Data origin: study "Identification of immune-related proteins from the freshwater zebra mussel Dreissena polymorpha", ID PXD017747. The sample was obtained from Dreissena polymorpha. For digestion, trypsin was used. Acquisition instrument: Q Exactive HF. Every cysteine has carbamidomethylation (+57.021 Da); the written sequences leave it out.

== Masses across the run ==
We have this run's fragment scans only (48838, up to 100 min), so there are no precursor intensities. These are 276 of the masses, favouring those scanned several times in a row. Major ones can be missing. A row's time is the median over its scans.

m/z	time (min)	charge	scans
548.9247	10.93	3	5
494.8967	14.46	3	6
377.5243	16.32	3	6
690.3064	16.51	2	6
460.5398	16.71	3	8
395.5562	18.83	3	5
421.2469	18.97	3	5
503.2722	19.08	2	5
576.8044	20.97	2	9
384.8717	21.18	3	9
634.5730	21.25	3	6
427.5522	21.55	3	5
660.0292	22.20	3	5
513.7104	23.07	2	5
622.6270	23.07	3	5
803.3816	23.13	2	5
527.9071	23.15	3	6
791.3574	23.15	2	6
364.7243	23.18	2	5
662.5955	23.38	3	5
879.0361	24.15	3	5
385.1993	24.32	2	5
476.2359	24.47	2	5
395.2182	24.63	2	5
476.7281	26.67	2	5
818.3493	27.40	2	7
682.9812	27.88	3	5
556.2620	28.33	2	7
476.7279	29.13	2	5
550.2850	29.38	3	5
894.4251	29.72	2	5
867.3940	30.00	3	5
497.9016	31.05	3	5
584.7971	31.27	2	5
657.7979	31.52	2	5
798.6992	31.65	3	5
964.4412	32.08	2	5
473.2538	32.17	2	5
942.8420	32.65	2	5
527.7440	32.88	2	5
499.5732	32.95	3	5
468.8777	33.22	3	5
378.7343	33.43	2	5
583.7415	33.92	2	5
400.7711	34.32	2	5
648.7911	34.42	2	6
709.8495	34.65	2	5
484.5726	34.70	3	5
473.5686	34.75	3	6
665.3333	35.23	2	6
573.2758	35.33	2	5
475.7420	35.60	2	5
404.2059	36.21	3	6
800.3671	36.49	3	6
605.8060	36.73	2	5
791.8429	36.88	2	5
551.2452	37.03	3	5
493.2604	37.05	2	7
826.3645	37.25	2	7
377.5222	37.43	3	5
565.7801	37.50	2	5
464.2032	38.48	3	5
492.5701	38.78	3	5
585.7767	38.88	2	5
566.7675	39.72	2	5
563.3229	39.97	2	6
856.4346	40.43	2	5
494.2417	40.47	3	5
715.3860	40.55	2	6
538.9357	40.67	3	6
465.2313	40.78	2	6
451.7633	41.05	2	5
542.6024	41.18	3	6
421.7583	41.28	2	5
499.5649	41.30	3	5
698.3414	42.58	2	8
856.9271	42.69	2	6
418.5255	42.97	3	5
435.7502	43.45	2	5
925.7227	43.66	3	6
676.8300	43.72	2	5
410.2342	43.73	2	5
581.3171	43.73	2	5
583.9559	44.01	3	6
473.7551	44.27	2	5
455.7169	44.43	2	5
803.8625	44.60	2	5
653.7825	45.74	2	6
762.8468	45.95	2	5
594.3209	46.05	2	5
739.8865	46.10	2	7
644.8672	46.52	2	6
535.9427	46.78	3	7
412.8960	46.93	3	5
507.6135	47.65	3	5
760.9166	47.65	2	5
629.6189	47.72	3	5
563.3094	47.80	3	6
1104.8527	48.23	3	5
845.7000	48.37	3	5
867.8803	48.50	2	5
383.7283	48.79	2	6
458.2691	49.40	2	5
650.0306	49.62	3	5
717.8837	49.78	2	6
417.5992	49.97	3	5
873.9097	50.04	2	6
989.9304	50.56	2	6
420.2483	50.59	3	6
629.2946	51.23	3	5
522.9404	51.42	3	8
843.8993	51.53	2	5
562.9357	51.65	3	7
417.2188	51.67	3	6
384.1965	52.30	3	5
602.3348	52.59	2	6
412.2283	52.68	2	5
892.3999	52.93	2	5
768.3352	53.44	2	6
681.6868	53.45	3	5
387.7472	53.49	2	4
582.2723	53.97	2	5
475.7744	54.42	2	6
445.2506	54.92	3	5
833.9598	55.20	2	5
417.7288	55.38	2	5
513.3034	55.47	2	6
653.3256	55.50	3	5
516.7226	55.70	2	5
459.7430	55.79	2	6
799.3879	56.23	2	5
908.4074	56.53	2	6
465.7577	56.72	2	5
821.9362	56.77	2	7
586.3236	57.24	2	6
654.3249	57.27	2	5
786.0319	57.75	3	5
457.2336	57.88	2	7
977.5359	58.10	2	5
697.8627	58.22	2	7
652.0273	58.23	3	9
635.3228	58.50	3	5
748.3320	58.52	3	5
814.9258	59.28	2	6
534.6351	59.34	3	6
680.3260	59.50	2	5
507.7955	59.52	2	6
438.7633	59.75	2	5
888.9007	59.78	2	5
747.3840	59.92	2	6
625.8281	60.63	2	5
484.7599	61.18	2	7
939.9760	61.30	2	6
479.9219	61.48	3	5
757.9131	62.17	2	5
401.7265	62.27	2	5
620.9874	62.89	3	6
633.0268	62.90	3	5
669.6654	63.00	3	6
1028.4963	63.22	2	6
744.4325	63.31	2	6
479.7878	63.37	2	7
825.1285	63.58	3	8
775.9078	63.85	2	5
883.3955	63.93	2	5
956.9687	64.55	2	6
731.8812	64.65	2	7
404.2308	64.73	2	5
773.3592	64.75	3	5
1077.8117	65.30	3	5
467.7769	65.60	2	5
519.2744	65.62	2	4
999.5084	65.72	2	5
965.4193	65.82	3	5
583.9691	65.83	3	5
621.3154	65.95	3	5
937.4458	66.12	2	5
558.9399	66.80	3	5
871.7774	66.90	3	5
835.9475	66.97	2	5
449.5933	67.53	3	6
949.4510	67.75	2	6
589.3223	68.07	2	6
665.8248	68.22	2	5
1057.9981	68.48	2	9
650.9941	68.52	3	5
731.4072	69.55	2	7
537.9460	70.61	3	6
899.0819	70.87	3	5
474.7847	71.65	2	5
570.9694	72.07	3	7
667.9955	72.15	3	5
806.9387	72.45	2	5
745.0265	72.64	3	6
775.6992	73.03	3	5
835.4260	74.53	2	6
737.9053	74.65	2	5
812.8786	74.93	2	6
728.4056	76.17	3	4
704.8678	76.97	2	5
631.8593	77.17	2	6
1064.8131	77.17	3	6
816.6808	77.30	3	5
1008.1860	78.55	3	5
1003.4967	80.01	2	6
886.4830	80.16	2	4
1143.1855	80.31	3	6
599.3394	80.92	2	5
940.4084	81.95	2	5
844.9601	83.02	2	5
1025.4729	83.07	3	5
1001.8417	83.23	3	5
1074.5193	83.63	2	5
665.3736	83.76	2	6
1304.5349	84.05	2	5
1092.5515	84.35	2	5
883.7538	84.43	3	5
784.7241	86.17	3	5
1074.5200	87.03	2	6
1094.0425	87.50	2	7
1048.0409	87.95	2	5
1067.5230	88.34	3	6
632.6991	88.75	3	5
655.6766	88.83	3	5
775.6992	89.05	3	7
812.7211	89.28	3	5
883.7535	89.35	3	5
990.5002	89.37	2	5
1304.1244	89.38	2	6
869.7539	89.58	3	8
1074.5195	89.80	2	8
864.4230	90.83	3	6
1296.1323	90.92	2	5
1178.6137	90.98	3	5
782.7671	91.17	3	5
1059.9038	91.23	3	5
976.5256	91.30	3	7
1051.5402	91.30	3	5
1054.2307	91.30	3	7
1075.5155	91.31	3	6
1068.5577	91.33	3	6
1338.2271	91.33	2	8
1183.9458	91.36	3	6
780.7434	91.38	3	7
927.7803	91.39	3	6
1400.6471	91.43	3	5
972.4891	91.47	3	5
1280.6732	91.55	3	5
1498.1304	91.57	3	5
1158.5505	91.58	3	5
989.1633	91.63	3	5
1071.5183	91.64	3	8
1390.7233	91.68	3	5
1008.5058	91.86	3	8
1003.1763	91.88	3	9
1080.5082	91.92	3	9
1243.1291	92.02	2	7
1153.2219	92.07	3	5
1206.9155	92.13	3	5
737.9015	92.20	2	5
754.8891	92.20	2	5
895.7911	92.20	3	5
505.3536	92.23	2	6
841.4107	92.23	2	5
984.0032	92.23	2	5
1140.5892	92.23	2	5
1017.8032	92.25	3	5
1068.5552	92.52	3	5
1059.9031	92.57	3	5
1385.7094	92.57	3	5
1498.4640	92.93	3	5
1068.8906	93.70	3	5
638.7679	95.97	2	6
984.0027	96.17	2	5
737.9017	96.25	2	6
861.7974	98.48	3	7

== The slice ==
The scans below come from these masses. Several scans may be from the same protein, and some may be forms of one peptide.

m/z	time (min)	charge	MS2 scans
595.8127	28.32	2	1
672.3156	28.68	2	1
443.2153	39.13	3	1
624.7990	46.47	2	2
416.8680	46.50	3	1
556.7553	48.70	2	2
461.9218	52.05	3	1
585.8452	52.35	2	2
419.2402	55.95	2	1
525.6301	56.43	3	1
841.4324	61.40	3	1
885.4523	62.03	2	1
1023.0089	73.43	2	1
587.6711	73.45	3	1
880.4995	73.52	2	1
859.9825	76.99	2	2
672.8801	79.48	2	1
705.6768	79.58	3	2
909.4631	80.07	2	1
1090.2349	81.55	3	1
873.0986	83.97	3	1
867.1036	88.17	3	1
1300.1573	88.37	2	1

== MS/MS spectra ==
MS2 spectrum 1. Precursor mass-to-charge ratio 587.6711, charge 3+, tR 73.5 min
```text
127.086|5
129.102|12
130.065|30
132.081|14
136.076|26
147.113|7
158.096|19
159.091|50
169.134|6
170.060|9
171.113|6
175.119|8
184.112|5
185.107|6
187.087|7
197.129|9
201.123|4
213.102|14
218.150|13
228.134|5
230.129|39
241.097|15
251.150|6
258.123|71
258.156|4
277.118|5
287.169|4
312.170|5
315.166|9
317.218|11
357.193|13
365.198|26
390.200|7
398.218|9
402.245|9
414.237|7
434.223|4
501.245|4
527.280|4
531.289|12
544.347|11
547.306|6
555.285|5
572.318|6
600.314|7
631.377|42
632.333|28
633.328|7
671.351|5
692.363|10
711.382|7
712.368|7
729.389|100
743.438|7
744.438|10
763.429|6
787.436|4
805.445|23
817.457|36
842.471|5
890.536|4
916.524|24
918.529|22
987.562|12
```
Ion assignments: 175.12 y1 +R; 402.25 y3 +NL; 531.29 y4 +E; 632.33 y5 +T; 729.39 y6 +P; 365.20 y6++; 842.47 y7 +I; 201.12 b2 +IS; 692.36 b6; 805.45 b7 +L; 918.53 b8 +L; 711.38 y6-H2O; 712.37 y6-NH3; 787.44 b7-H2O; 890.54 a8; 390.20 internal FEL
Peptide candidates:
1) ISSKFELLIPTENLR at M+1 (very high)
Source protein: Uncharacterized protein (DPMN_105037, A0A9D4HGB3)

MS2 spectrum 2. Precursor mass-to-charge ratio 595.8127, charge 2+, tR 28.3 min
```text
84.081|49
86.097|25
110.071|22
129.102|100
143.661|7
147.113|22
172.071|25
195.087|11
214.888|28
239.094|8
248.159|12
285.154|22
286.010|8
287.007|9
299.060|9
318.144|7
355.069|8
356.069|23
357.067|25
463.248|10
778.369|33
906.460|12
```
Ion assignments: 147.11 y1 +K; 248.16 y2 +T; 463.25 y4 +TN; 778.37 y6 +WE; 906.46 y7 +K; 172.07 b2 +NG; 285.15 b3 +L; 129.10 y1-H2O; 84.08 K-NH3 immonium; 86.10 L/I immonium
Peptide candidates:
1) NGLKWETNTK (very high)
Source protein: Uncharacterized protein (DPMN_105037, A0A9D4HGB3)

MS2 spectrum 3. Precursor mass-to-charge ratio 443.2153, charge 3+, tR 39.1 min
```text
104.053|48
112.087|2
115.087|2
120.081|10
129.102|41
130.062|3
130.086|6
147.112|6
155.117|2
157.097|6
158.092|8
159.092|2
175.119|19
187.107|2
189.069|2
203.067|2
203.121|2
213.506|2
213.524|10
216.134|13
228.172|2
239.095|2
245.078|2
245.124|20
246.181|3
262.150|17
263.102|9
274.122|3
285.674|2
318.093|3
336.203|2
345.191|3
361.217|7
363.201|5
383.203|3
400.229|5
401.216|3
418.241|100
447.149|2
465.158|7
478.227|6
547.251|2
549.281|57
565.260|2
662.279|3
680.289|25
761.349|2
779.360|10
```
Ion assignments: 175.12 y1 +R; 262.15 y2 +S; 361.22 y3 +V; 418.24 y4 +G; 549.28 y5 +M; 216.13 b2 +SK; 363.20 b3 +F; 478.23 b4 +D; 565.26 b5 +S; 680.29 b6 +D; 779.36 b7 +V; 158.09 y1-NH3; 245.12 y2-NH3; 400.23 y4-H2O; 401.22 y4-NH3; 345.19 b3-H2O; 547.25 b5-H2O; 662.28 b6-H2O; 761.35 b7-H2O; 129.10 internal GV-CO; 157.10 internal GV; 187.11 internal VS; 189.07 internal MG; 203.07 internal DS; 263.10 internal FD; 318.09 internal DSD; 465.16 internal FDSD; 104.05 M immonium; 112.09 R-NH3 immonium; 120.08 F immonium
Peptide candidates:
1) SKFDSDVMGVSR (very high)
Source protein: Uncharacterized protein (DPMN_105037, A0A9D4HGB3)

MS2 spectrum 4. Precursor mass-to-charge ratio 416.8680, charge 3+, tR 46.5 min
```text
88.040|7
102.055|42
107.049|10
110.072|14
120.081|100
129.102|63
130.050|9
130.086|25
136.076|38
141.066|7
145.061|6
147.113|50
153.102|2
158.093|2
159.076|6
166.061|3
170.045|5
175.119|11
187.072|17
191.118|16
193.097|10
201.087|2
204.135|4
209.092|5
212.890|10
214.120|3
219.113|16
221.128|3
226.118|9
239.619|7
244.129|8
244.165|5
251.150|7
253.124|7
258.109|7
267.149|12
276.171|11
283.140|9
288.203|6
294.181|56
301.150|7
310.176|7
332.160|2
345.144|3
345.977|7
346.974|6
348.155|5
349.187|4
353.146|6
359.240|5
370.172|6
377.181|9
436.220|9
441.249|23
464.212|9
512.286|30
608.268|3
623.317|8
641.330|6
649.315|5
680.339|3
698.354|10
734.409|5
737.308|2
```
Ion assignments: 147.11 y1 +K; 294.18 y2 +F; 441.25 y3 +F; 221.13 y3++; 512.29 y4 +A; 641.33 y5 +E; 698.35 y6 +G; 244.13 b2 +DK; 301.15 b3 +G; 464.21 b4 +Y; 608.27 b6 +SG; 737.31 b7 +E; 129.10 y1-H2O; 130.09 y1-NH3; 276.17 y2-H2O; 623.32 y5-H2O; 680.34 y6-H2O; 226.12 b2-H2O; 283.14 b3-H2O; 88.04 a1; 436.22 a4; 145.06 internal SG; 159.08 internal GE-CO; 187.07 internal GE; 191.12 internal AF-CO; 201.09 internal EA; 219.11 internal AF; 258.11 internal GEA; 348.16 internal EAF; 349.19 internal KGY; 102.06 E immonium; 120.08 F immonium; 136.08 Y immonium
Peptide candidates:
1) DKGYSGEAFFK (very high)
Source protein: Uncharacterized protein (DPMN_105037, A0A9D4HGB3)

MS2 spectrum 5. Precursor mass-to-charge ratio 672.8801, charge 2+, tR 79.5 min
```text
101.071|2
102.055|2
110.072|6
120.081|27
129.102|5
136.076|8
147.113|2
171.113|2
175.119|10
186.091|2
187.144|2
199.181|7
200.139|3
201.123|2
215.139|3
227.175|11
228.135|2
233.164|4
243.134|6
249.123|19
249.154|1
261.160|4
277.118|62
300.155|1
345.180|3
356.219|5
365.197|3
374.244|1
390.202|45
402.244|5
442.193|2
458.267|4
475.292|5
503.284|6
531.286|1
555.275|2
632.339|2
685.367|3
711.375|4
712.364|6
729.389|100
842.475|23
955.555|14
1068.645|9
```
Ion assignments: 175.12 y1 +R; 402.24 y3 +NL; 531.29 y4 +E; 632.34 y5 +T; 729.39 y6 +P; 365.20 y6++; 842.48 y7 +I; 955.56 y8 +L; 1068.65 y9 +L; 277.12 b2 +FE; 390.20 b3 +L; 503.28 b4 +L; 711.38 y6-H2O; 712.36 y6-NH3; 249.12 a2; 475.29 a4; 199.18 internal LL-CO; 200.14 internal NL-CO; 215.14 internal EL-CO; 227.18 internal LL; 228.14 internal NL; 243.13 internal EL; 356.22 internal ELL; 442.19 internal PTEN; 555.28 internal PTENL; 102.06 E immonium; 120.08 F immonium
Peptide candidates:
1) FELLIPTENLR (very high)
Source protein: Uncharacterized protein (DPMN_105037, A0A9D4HGB3)

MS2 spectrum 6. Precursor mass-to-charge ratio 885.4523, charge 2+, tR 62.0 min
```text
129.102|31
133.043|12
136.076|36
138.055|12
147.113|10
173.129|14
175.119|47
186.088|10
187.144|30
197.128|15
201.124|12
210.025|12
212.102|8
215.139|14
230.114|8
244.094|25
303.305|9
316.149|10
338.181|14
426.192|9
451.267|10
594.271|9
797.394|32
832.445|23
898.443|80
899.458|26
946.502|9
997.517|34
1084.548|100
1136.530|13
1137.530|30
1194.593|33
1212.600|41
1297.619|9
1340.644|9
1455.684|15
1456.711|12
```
Ion assignments: 175.12 y1 +R; 338.18 y2 +Y; 451.27 y3 +L; 797.39 y6 +CSV; 898.44 y7 +T; 997.52 y8 +V; 1084.55 y9 +S; 1212.60 y10 +Q; 1455.68 y12 +DQ; 215.14 b2 +IT; 1194.59 y10-H2O; 197.13 b2-H2O; 187.14 a2; 173.13 internal TV-CO; 201.12 internal TV; 244.09 internal DQ; 316.15 internal TVD; 133.04 C(cam) immonium; 136.08 Y immonium
Peptide candidates:
1) ITVDQQSVTCSVLYR at M+1 (very high)
Source protein: Uncharacterized protein (DPMN_105037, A0A9D4HGB3)

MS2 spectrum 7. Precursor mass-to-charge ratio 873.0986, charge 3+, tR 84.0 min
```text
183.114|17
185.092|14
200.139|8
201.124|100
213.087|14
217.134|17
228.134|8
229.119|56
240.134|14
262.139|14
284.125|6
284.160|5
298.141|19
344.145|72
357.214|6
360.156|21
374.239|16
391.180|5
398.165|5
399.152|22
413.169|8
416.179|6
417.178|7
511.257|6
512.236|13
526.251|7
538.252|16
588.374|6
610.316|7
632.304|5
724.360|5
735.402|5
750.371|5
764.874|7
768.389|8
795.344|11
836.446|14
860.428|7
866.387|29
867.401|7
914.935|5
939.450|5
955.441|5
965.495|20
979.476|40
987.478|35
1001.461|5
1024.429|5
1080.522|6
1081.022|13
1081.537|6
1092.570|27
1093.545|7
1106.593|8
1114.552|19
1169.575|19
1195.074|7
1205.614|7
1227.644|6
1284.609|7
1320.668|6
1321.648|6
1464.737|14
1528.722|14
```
Ion assignments: 374.24 y3 +NLK; 588.37 y5 +TL; 735.40 y6 +M[Oxidation]; 836.45 y7 +T; 965.50 y8 +E; 1169.58 y10 +GF; 1284.61 y11 +D; 1528.72 y13 +PF; 764.87 y13++; 416.18 b4; 357.21 y3-NH3; 1464.74 y13-CH4SO; 213.09 b2-NH3; 284.13 b3-NH3; 398.17 b4-H2O; 399.15 b4-NH3; 511.26 b5-H2O; 512.24 b5-NH3; 610.32 b6-H2O; 768.39 b8-H2O; 360.16 internal PFD; 417.18 internal PFDG
Peptide candidates:
1) QTADIVGTVTTPFDGFETM[Oxidation]TLNLK at M+2 (high)
Source protein: Uncharacterized protein (DPMN_105037, A0A9D4HGB3)

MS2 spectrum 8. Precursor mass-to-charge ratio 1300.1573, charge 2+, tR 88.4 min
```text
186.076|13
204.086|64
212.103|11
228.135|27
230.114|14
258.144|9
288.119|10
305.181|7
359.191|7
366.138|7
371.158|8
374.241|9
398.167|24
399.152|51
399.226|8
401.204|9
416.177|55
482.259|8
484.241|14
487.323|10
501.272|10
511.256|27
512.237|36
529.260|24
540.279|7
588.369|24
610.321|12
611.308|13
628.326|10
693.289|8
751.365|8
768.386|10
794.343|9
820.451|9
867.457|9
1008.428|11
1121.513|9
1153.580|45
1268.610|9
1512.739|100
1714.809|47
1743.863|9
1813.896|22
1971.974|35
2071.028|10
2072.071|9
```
Ion assignments: 374.24 y3 +NLK; 487.32 y4 +L; 588.37 y5 +T; 820.45 y7 +TM; 1153.58 y10 +GFE; 1268.61 y11 +D; 1512.74 y13 +PF; 1714.81 y15 +TT; 1813.90 y16 +V; 1971.97 y18 +GT; 2071.03 y19 +V; 230.11 b2 +QT; 416.18 b4 +AD; 529.26 b5 +I; 628.33 b6 +V; 212.10 b2-H2O; 398.17 b4-H2O; 399.15 b4-NH3; 511.26 b5-H2O; 512.24 b5-NH3; 610.32 b6-H2O; 611.31 b6-NH3; 768.39 b8-H2O; 867.46 b9-H2O; 228.14 internal LN; 258.14 internal VGT; 288.12 internal TAD; 359.19 internal GTVT; 401.20 internal TADI; 693.29 internal PFDGFE
Peptide candidates:
1) QTADIVGTVTTPFDGFETMTLNLK (very high)
Source protein: Uncharacterized protein (DPMN_105037, A0A9D4HGB3)

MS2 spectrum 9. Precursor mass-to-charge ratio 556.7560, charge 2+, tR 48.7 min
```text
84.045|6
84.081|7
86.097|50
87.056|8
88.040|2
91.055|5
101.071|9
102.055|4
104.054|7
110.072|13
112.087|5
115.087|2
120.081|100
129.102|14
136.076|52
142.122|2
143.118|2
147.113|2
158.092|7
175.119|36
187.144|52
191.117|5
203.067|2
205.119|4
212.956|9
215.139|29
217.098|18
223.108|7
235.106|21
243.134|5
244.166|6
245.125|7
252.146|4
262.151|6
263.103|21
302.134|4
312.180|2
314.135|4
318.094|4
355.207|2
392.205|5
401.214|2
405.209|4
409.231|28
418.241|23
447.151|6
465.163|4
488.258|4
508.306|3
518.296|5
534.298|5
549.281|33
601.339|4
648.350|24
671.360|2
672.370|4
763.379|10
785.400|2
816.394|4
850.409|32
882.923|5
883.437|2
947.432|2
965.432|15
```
Against scan 3, this peptide measures about 215.13 Da lighter. The peaks in common include scan 3's y1, y2, y4 and y5. Moved by the same mass: that scan's b4 to 263.10 (b2 here), b6 to 465.16 (b4 here).
Ion assignments: 175.12 y1 +R; 262.15 y2 +S; 418.24 y4 +GV; 549.28 y5 +M; 648.35 y6 +V; 763.38 y7 +D; 850.41 y8 +S; 965.43 y9 +D; 263.10 b2 +FD; 465.16 b4 +SD; 158.09 y1-NH3; 245.13 y2-NH3; 401.21 y4-NH3; 947.43 y9-H2O; 447.15 b4-H2O; 235.11 a2; 203.07 internal DS; 302.13 internal SDV; 318.09 internal DSD; 88.04 D immonium; 104.05 M immonium; 112.09 R-NH3 immonium; 120.08 F immonium
Peptide candidates:
1) FDSDVMGVSR (very high)
Source protein: Uncharacterized protein (DPMN_105037, A0A9D4HGB3)

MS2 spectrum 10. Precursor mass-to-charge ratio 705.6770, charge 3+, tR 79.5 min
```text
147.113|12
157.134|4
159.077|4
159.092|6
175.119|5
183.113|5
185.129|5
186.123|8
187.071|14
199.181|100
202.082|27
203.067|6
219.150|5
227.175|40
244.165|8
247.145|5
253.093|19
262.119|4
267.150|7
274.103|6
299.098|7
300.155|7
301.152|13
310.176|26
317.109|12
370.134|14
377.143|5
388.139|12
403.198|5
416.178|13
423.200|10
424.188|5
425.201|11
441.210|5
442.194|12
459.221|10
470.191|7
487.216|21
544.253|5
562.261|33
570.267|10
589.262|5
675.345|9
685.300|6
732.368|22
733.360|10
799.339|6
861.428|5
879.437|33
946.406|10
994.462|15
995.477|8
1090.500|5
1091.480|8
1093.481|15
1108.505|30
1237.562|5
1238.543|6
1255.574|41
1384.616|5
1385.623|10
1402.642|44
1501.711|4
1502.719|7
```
Ion assignments: 147.11 y1 +K; 310.18 y2 +Y; 425.20 y3 +D; 562.26 y4 +H; 675.35 y5 +L; 732.37 y6 +G; 879.44 y7 +F; 994.46 y8 +D; 1108.51 y9 +N; 1255.57 y10 +F; 1402.64 y11 +F; 1501.71 y12 +V; 227.18 b2 +IL; 544.25 y4-H2O; 861.43 y7-H2O; 1090.50 y9-H2O; 1091.48 y9-NH3; 1237.56 y10-H2O; 1238.54 y10-NH3; 1385.62 y11-NH3; 199.18 a2; 157.13 internal LA-CO; 159.08 internal AD-CO; 185.13 internal LA; 187.07 internal AD; 202.08 internal SN; 203.07 internal DS; 219.15 internal VF-CO; 247.15 internal VF; 253.09 internal HD; 262.12 internal FN; 274.10 internal ADS; 299.10 internal DSN-H2O; 300.16 internal LAD; 301.15 internal SNV; 317.11 internal DSN; 377.14 internal FND; 416.18 internal DSNV; 423.20 internal GLHD; 1502.72 y12 M+1
Peptide candidates:
1) ILADSNVFFNDFGLHDYK (very high)
Source protein: Uncharacterized protein (DPMN_105037, A0A9D4HGB3)

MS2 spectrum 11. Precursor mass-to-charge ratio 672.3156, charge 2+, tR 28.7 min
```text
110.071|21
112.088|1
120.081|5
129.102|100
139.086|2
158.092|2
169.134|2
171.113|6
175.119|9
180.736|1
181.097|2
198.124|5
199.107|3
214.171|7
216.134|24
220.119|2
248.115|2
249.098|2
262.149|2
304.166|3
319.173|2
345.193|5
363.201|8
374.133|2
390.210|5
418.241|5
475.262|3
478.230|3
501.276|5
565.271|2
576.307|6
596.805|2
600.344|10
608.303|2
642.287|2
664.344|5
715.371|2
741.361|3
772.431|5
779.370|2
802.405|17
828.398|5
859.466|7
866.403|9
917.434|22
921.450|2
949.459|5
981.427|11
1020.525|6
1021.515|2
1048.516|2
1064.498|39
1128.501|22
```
Compared with scan 3, the neutral mass is about 15.99 Da heavier. The peaks in common include scan 3's b2, b3, b4, y1, y2 and y4.
Ion assignments: 175.12 y1 +R; 262.15 y2 +S; 418.24 y4 +GV; 664.34 y6 +VM[Oxidation]; 866.40 y8 +SD; 981.43 y9 +D; 1128.50 y10 +F; 216.13 b2 +SK; 363.20 b3 +F; 478.23 b4 +D; 158.09 y1-NH3; 501.28 y5-CH4SO; 600.34 y6-CH4SO; 715.37 y7-CH4SO; 802.41 y8-CH4SO; 917.43 y9-CH4SO; 1064.50 y10-CH4SO; 198.12 b2-H2O; 199.11 b2-NH3; 345.19 b3-H2O; 112.09 R-NH3 immonium; 120.08 F immonium
Peptide candidates:
1) SKFDSDVM[Oxidation]GVSR (very high)
Source protein: Uncharacterized protein (DPMN_105037, A0A9D4HGB3)

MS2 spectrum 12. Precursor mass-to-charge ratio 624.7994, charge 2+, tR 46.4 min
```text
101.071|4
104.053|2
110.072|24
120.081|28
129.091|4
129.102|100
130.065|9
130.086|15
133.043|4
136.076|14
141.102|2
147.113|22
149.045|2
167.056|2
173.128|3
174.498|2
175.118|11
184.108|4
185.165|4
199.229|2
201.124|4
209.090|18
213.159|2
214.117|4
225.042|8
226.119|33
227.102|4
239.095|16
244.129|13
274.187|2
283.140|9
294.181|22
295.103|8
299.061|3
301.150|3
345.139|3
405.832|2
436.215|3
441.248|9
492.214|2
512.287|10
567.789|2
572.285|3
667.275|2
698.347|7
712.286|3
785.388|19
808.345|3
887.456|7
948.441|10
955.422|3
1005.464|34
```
The same neutral mass as scan 4, at another charge and at about the same time. Shared peaks include scan 4's b2, b3, y1, y2, y3, y4 and y6.
Ion assignments: 147.11 y1 +K; 294.18 y2 +F; 441.25 y3 +F; 512.29 y4 +A; 698.35 y6 +GE; 785.39 y7 +S; 948.44 y8 +Y; 1005.46 y9 +G; 244.13 b2 +DK; 301.15 b3 +G; 808.35 b8; 955.42 b9 +F; 129.10 y1-H2O; 130.09 y1-NH3; 226.12 b2-H2O; 227.10 b2-NH3; 283.14 b3-H2O; 345.14 internal SGEA; 436.22 internal KGYS; 120.08 F immonium; 136.08 Y immonium
Peptide candidates:
1) DKGYSGEAFFK (very high)
Source protein: Uncharacterized protein (DPMN_105037, A0A9D4HGB3)

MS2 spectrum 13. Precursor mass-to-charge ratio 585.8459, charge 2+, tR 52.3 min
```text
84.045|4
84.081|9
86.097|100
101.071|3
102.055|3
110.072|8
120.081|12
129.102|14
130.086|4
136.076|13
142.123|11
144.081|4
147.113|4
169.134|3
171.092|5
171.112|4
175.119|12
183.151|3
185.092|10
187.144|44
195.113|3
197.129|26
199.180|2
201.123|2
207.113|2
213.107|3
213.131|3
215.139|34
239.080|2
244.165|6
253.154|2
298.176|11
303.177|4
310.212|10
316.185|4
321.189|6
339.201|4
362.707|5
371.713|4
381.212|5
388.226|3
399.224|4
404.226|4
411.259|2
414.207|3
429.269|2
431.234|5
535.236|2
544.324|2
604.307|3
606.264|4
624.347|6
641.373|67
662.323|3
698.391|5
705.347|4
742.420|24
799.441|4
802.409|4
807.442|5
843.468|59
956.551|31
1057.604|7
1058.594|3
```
Ion assignments: 175.12 y1 +R; 303.18 y3 +GA; 431.23 y4 +Q; 544.32 y5 +I; 641.37 y6 +P; 321.19 y6++; 742.42 y7 +T; 371.71 y7++; 843.47 y8 +T; 956.55 y9 +I; 1057.60 y10 +T; 215.14 b2 +IT; 429.27 b4 +IT; 414.21 y4-NH3; 624.35 y6-NH3; 362.71 y7-H2O++; 197.13 b2-H2O; 310.21 b3-H2O; 411.26 b4-H2O; 187.14 a2; 298.18 internal TIT-H2O; 316.19 internal TIT; 339.20 internal PIQ; 84.05 Q-NH3 immonium; 86.10 L/I immonium; 101.07 Q immonium
Peptide candidates:
1) ITITTPIQGAR (very high)
Source protein: Uncharacterized protein (DPMN_105037, A0A9D4HGB3)

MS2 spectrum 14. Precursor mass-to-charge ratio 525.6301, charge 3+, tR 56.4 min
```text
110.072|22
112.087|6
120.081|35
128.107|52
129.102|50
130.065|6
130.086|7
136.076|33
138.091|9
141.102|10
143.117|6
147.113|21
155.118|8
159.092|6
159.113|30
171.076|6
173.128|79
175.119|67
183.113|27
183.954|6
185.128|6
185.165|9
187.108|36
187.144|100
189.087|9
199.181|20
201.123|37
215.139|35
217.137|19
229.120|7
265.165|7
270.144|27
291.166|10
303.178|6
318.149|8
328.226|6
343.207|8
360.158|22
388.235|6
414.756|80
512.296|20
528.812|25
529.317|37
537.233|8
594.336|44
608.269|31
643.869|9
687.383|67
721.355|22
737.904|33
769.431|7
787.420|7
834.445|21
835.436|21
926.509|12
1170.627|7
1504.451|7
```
Ion assignments: 175.12 y1 +R; 529.32 y4 +PTR; 265.17 y4++; 414.76 y7++ +VTV; 528.81 y9++ +LD; 594.34 y10++ +M; 643.87 y11++ +V; 687.38 y12++ +S; 737.90 y13++ +T; 201.12 b2 +VT; 512.30 y4-NH3; 926.51 y8-NH3; 1170.63 y10-NH3; 183.11 b2-H2O; 270.14 b3-H2O; 173.13 a2; 159.11 internal SV-CO; 171.08 internal TS-H2O; 187.11 internal SV; 189.09 internal TS; 229.12 internal LD; 318.15 internal SVM; 360.16 internal MLD; 112.09 R-NH3 immonium
Peptide candidates:
1) VTSVMLDVTVPTRR at M+1 (very high)
Source protein: Uncharacterized protein (DPMN_105037, A0A9D4HGB3)

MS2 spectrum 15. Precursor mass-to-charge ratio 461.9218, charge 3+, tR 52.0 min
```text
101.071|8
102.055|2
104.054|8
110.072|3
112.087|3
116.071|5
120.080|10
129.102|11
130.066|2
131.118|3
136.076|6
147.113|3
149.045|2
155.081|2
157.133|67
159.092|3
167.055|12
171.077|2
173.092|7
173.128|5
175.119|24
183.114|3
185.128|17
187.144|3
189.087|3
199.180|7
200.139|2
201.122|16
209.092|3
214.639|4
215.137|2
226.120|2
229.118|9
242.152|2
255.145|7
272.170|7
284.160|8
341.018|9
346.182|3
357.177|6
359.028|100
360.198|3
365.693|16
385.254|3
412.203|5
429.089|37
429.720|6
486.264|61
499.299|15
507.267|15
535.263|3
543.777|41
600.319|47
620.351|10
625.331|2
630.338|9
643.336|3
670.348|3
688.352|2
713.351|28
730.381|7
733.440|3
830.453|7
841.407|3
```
Ion assignments: 175.12 y1 +R; 346.18 y3 +GN; 730.38 y6 +PMR; 365.69 y6++; 429.72 y7++ +Q; 486.26 y8++ +I; 543.78 y9++ +D; 600.32 y10++ +L; 185.13 b2 +AL; 713.35 y6-NH3; 357.18 y6-NH3++; 841.41 y7-NH3; 535.26 y9-NH3++; 157.13 a2; 201.12 internal LD-CO; 226.12 internal QP; 229.12 internal LD; 242.15 internal IQ; 101.07 Q immonium; 104.05 M immonium; 112.09 R-NH3 immonium
Peptide candidates:
1) ALLDIQPMRGNR (very high)
Source protein: Uncharacterized protein (DPMN_105037, A0A9D4HGB3)
Looks chimeric with: AENKISIMNLPR (3+), giving 272.17 y2; 385.25 y3; 499.30 y4; 630.34 y5; 643.34 b6; 830.45 y7

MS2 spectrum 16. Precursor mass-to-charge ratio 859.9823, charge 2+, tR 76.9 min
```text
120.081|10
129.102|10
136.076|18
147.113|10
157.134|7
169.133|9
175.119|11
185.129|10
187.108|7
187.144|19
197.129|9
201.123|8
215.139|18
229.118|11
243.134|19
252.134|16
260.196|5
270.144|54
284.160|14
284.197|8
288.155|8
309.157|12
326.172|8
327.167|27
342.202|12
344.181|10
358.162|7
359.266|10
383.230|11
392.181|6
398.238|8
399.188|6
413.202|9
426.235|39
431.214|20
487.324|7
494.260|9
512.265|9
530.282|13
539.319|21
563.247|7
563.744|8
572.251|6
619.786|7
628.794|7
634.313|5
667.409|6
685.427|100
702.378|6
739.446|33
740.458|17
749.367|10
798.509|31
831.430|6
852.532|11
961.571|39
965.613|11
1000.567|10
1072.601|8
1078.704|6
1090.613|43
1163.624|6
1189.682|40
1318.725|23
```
Ion assignments: 147.11 y1 +K; 260.20 y2 +I; 359.27 y3 +V; 487.32 y4 +Q; 685.43 y6 +PT; 798.51 y7 +L; 961.57 y8 +Y; 1090.61 y9 +E; 1189.68 y10 +V; 1318.73 y11 +E; 187.11 b2 +VS; 288.16 b3 +T; 530.28 b5 +LE; 129.10 y1-H2O; 667.41 y6-H2O; 1072.60 y9-H2O; 270.14 b3-H2O; 383.23 b4-H2O; 187.14 internal TL-CO; 197.13 internal TL-H2O; 201.12 internal EV-CO; 215.14 internal TL; 229.12 internal EV; 243.13 internal LE; 309.16 internal PTQ-H2O; 326.17 internal TLE-H2O; 327.17 internal PTQ; 342.20 internal LEV; 344.18 internal TLE; 358.16 internal EVE; 392.18 internal VEY; 426.24 internal PTQV; 431.21 internal STLE; 539.32 internal PTQVI; 136.08 Y immonium
Peptide candidates:
1) VSTLEVEYLPTQVIK (very high)
Source protein: Uncharacterized protein (DPMN_105037, A0A9D4HGB3)

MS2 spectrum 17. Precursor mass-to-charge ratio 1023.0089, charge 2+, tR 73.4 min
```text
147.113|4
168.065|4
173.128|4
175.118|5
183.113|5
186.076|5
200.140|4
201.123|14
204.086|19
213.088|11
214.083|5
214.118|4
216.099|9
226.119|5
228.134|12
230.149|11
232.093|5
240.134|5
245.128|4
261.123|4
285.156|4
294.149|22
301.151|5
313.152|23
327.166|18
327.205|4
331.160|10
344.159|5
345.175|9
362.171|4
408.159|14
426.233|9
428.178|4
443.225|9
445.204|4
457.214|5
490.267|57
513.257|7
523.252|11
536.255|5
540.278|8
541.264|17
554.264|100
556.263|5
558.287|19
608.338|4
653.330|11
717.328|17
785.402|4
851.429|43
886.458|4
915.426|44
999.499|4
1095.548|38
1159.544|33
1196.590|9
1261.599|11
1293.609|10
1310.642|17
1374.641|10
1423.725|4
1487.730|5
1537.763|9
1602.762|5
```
Ion assignments: 147.11 y1 +K; 294.15 y2 +M[Oxidation]; 457.21 y3 +Y; 554.26 y4 +P; 717.33 y5 +Y; 915.43 y7 +PT; 1159.54 y9 +PF; 1374.64 y11 +NT; 1487.73 y12 +L; 201.12 b2 +IS; 345.18 b4 +GS; 558.29 b6 +VN; 785.40 b8 +LN; 886.46 b9 +T; 490.27 y4-CH4SO; 536.26 y4-H2O; 653.33 y5-CH4SO; 851.43 y7-CH4SO; 1095.55 y9-CH4SO; 1196.59 y10-CH4SO; 1310.64 y11-CH4SO; 1423.73 y12-CH4SO; 1537.76 y13-CH4SO; 183.11 b2-H2O; 240.13 b3-H2O; 327.17 b4-H2O; 426.23 b5-H2O; 540.28 b6-H2O; 541.26 b6-NH3; 173.13 a2; 230.15 a3; 200.14 internal NL-CO; 214.08 internal SGS-H2O; 214.12 internal VN; 216.10 internal NT; 228.13 internal NL; 232.09 internal SGS; 245.13 internal PF; 261.12 internal YP; 301.15 internal SVN; 313.15 internal NTP; 327.21 internal VNL; 331.16 internal SGSV; 344.16 internal PTY-H2O; 362.17 internal PTY; 408.16 internal PYM[Oxidation]; 443.23 internal NLNT
Peptide candidates:
1) ISGSVNLNTPFPTYPYM[Oxidation]K (very high)
Source protein: Uncharacterized protein (DPMN_105037, A0A9D4HGB3)

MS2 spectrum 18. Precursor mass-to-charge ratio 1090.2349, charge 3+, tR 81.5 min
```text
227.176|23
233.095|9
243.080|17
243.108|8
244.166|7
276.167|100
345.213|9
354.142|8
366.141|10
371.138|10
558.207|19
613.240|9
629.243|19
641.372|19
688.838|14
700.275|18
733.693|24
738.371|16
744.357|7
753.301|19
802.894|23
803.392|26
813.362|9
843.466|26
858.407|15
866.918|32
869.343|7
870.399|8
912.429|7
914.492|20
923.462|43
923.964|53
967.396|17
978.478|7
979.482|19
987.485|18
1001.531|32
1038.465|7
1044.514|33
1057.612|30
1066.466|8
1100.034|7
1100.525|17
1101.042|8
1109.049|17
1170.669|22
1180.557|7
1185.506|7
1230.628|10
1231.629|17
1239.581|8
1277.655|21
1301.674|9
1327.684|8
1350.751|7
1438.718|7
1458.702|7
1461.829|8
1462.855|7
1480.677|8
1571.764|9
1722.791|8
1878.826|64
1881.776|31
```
Ion assignments: 641.37 y6; 843.47 y8 +TT; 1057.61 y10 +TI; 1170.67 y11 +I; 1461.83 y13 +YK; 1277.66 y22++; 227.18 b2 +IL
Peptide candidates:
1) ILADSNVFFNDFGLHDYKITITTPIQGAR at M+2 (high)
Source protein: Uncharacterized protein (DPMN_105037, A0A9D4HGB3)

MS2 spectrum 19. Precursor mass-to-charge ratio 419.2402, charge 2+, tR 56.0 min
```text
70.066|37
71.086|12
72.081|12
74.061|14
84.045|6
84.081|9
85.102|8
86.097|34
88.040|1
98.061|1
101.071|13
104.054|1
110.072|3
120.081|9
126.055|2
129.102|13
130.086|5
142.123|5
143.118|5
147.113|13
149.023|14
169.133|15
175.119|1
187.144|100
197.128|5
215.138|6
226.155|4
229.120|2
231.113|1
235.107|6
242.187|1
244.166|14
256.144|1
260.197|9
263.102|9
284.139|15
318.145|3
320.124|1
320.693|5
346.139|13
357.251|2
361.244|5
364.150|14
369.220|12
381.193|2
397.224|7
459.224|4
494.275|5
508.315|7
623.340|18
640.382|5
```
Ion assignments: 147.11 y1 +K; 260.20 y2 +I; 361.24 y3 +T; 508.32 y4 +F; 623.34 y5 +D; 215.14 b2 +TI; 129.10 y1-H2O; 130.09 y1-NH3; 242.19 y2-H2O; 197.13 b2-H2O; 459.22 b4-H2O; 74.06 a1; 187.14 a2; 229.12 internal ID; 235.11 internal DF-CO; 263.10 internal DF; 346.14 internal DFT-H2O; 364.15 internal DFT; 84.08 K-NH3 immonium; 86.10 L/I immonium; 88.04 D immonium; 120.08 F immonium
Peptide candidates:
1) TIDFTIK (high)
Source protein: Uncharacterized protein (DPMN_105037, A0A9D4HGB3)

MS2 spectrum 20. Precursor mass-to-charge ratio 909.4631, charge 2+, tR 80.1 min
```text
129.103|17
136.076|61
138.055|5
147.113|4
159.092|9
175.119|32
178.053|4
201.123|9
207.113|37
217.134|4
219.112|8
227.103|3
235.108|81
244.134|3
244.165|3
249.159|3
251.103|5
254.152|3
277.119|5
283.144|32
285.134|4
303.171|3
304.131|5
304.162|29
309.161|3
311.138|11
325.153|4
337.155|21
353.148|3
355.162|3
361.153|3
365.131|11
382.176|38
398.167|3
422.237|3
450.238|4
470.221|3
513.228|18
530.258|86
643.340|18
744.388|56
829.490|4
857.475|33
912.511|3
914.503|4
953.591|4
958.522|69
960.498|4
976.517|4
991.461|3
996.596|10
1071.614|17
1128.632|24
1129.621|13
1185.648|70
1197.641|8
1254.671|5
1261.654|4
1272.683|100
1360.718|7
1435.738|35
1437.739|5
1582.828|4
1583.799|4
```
Ion assignments: 175.12 y1 +R; 304.16 y2 +E; 530.26 y4 +PE; 643.34 y5 +L; 744.39 y6 +T; 857.48 y7 +I; 958.52 y8 +T; 1071.61 y9 +L; 1128.63 y10 +G; 1185.65 y11 +G; 1272.68 y12 +S; 1435.74 y13 +Y; 1582.83 y14 +F; 235.11 b2 +YA; 382.18 b3 +F; 513.23 y4-NH3; 1254.67 y12-H2O; 207.11 a2; 219.11 internal AF; 227.10 internal PE; 251.10 internal YS; 283.14 internal FY-CO; 311.14 internal FY; 136.08 Y immonium
Peptide candidates:
1) YAFYSGGLTITLPEER at M+1 (very high)
Source protein: Uncharacterized protein (DPMN_105037, A0A9D4HGB3)

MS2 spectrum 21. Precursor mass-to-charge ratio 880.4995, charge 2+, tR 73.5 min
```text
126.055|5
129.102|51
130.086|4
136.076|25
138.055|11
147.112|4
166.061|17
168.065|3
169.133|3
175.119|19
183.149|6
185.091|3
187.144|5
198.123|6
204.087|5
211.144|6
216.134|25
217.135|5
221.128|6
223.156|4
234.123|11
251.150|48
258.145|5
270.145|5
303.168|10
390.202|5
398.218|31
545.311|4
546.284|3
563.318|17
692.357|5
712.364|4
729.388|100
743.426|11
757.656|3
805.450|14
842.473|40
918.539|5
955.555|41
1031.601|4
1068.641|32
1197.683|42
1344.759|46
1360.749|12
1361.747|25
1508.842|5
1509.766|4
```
Against scan 5, the neutral mass is about 415.24 Da heavier. Recurring here: that scan's y1, y6, y7, y8 and y9. Shifted by that mass: scan 5's b2 to 692.36 (b6 here), b3 to 805.45 (b7 here).
Ion assignments: 175.12 y1 +R; 729.39 y6; 842.47 y7 +I; 955.56 y8 +L; 1068.64 y9 +L; 1197.68 y10 +E; 1344.76 y11 +F; 563.32 b5; 692.36 b6 +E; 805.45 b7 +L; 712.36 y6-NH3; 270.15 b3-H2O; 545.31 b5-H2O; 183.15 internal IP-CO; 198.12 internal SK-H2O; 211.14 internal IP; 216.13 internal SK; 303.17 internal SSK; 390.20 internal FEL
Peptide candidates:
1) ISSKFELLIPTENLR (very high)
Source protein: Uncharacterized protein (DPMN_105037, A0A9D4HGB3)

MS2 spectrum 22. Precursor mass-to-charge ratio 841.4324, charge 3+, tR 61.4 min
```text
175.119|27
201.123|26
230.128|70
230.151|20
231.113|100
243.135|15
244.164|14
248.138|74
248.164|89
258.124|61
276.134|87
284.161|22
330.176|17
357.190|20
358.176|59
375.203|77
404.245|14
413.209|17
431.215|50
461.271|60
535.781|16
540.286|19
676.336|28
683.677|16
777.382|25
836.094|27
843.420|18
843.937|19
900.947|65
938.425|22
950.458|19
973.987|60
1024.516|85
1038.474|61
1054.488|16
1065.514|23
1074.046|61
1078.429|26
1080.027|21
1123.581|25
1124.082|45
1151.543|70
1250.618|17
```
Ion assignments: 461.27 y5; 973.99 y18++; 1024.52 y19++ +T; 1074.05 y20++ +V; 1123.58 y21++ +V; 276.13 b2 +QF; 375.20 b3 +V; 230.15 y2-H2O; 258.12 b2-H2O; 357.19 b3-H2O; 358.18 b3-NH3; 248.14 a2; 201.12 internal VT; 1124.08 y21++ M+1
Peptide candidates:
1) QFVVTFNHEDRPGFVSTVGGVTK at M+1 (high)
Source protein: Uncharacterized protein (DPMN_105037, A0A9D4HGB3)

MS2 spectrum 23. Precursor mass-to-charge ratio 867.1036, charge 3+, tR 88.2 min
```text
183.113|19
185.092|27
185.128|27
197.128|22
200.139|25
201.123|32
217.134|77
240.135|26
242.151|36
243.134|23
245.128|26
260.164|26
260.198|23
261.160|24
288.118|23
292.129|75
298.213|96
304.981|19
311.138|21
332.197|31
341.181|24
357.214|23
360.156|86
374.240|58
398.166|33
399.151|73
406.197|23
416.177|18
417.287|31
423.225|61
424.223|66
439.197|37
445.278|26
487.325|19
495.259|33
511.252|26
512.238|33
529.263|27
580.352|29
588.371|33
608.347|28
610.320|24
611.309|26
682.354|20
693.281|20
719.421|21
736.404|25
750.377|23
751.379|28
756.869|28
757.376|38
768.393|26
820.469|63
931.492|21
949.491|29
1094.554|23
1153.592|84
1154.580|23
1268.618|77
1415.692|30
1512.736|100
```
Same neutral mass as scan 8, at another charge and at about the same time. Recurring here: that scan's b5, y3, y4, y5, y7, y10, y11 and y13.
Ion assignments: 260.20 y2 +LK; 374.24 y3 +N; 487.33 y4 +L; 588.37 y5 +T; 719.42 y6 +M; 820.47 y7 +T; 949.49 y8 +E; 1153.59 y10 +GF; 1268.62 y11 +D; 1415.69 y12 +F; 1512.74 y13 +P; 756.87 y13++; 416.18 b4; 529.26 b5 +I; 357.21 y3-NH3; 931.49 y8-H2O; 398.17 b4-H2O; 399.15 b4-NH3; 511.25 b5-H2O; 512.24 b5-NH3; 610.32 b6-H2O; 611.31 b6-NH3; 768.39 b8-H2O; 183.11 internal TV-H2O; 201.12 internal TV; 217.13 internal PF-CO; 245.13 internal PF; 288.12 internal TAD; 360.16 internal PFD; 757.38 y13++ M+1
Peptide candidates:
1) QTADIVGTVTTPFDGFETMTLNLK (very high)
Source protein: Uncharacterized protein (DPMN_105037, A0A9D4HGB3)

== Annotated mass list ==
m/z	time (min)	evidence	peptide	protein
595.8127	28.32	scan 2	NGLKWETNTK	Uncharacterized protein (A0A9D4HGB3)
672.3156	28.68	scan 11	SKFDSDVM[Oxidation]GVSR	Uncharacterized protein (A0A9D4HGB3)
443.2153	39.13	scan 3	SKFDSDVMGVSR	Uncharacterized protein (A0A9D4HGB3)
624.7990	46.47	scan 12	DKGYSGEAFFK	Uncharacterized protein (A0A9D4HGB3)
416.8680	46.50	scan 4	DKGYSGEAFFK	Uncharacterized protein (A0A9D4HGB3)
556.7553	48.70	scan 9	FDSDVMGVSR	Uncharacterized protein (A0A9D4HGB3)
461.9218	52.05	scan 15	ALLDIQPMRGNR	Uncharacterized protein (A0A9D4HGB3)
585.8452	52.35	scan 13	ITITTPIQGAR	Uncharacterized protein (A0A9D4HGB3)
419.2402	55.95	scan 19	TIDFTIK	Uncharacterized protein (A0A9D4HGB3)
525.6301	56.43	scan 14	VTSVMLDVTVPTRR at M+1	Uncharacterized protein (A0A9D4HGB3)
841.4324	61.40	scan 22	QFVVTFNHEDRPGFVSTVGGVTK at M+1	Uncharacterized protein (A0A9D4HGB3)
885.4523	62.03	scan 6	ITVDQQSVTCSVLYR at M+1	Uncharacterized protein (A0A9D4HGB3)
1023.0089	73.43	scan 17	ISGSVNLNTPFPTYPYM[Oxidation]K	Uncharacterized protein (A0A9D4HGB3)
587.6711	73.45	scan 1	ISSKFELLIPTENLR at M+1	Uncharacterized protein (A0A9D4HGB3)
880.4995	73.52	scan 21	ISSKFELLIPTENLR	Uncharacterized protein (A0A9D4HGB3)
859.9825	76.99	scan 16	VSTLEVEYLPTQVIK	Uncharacterized protein (A0A9D4HGB3)
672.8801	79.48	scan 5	FELLIPTENLR	Uncharacterized protein (A0A9D4HGB3)
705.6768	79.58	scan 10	ILADSNVFFNDFGLHDYK	Uncharacterized protein (A0A9D4HGB3)
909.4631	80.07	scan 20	YAFYSGGLTITLPEER at M+1	Uncharacterized protein (A0A9D4HGB3)
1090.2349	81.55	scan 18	ILADSNVFFNDFGLHDYKITITTPIQGAR at M+2	Uncharacterized protein (A0A9D4HGB3)
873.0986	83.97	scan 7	QTADIVGTVTTPFDGFETM[Oxidation]TLNLK at M+2	Uncharacterized protein (A0A9D4HGB3)
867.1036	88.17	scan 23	QTADIVGTVTTPFDGFETMTLNLK	Uncharacterized protein (A0A9D4HGB3)
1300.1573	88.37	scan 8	QTADIVGTVTTPFDGFETMTLNLK	Uncharacterized protein (A0A9D4HGB3)

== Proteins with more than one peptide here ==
- Scans 1, 2, 3, 4, 5, 6, 7, 8, 9, 10, 11, 12, 13, 14, 15, 16, 17, 18, 19, 20, 21, 22 and 23: 18 peptides of Uncharacterized protein (DPMN_105037, A0A9D4HGB3). These scans cover residues 40-55, 123-133, 152-165, 223-229, 323-346, 475-486, 504-541, 602-630, 641-665 and 728-772 of its 857 residues.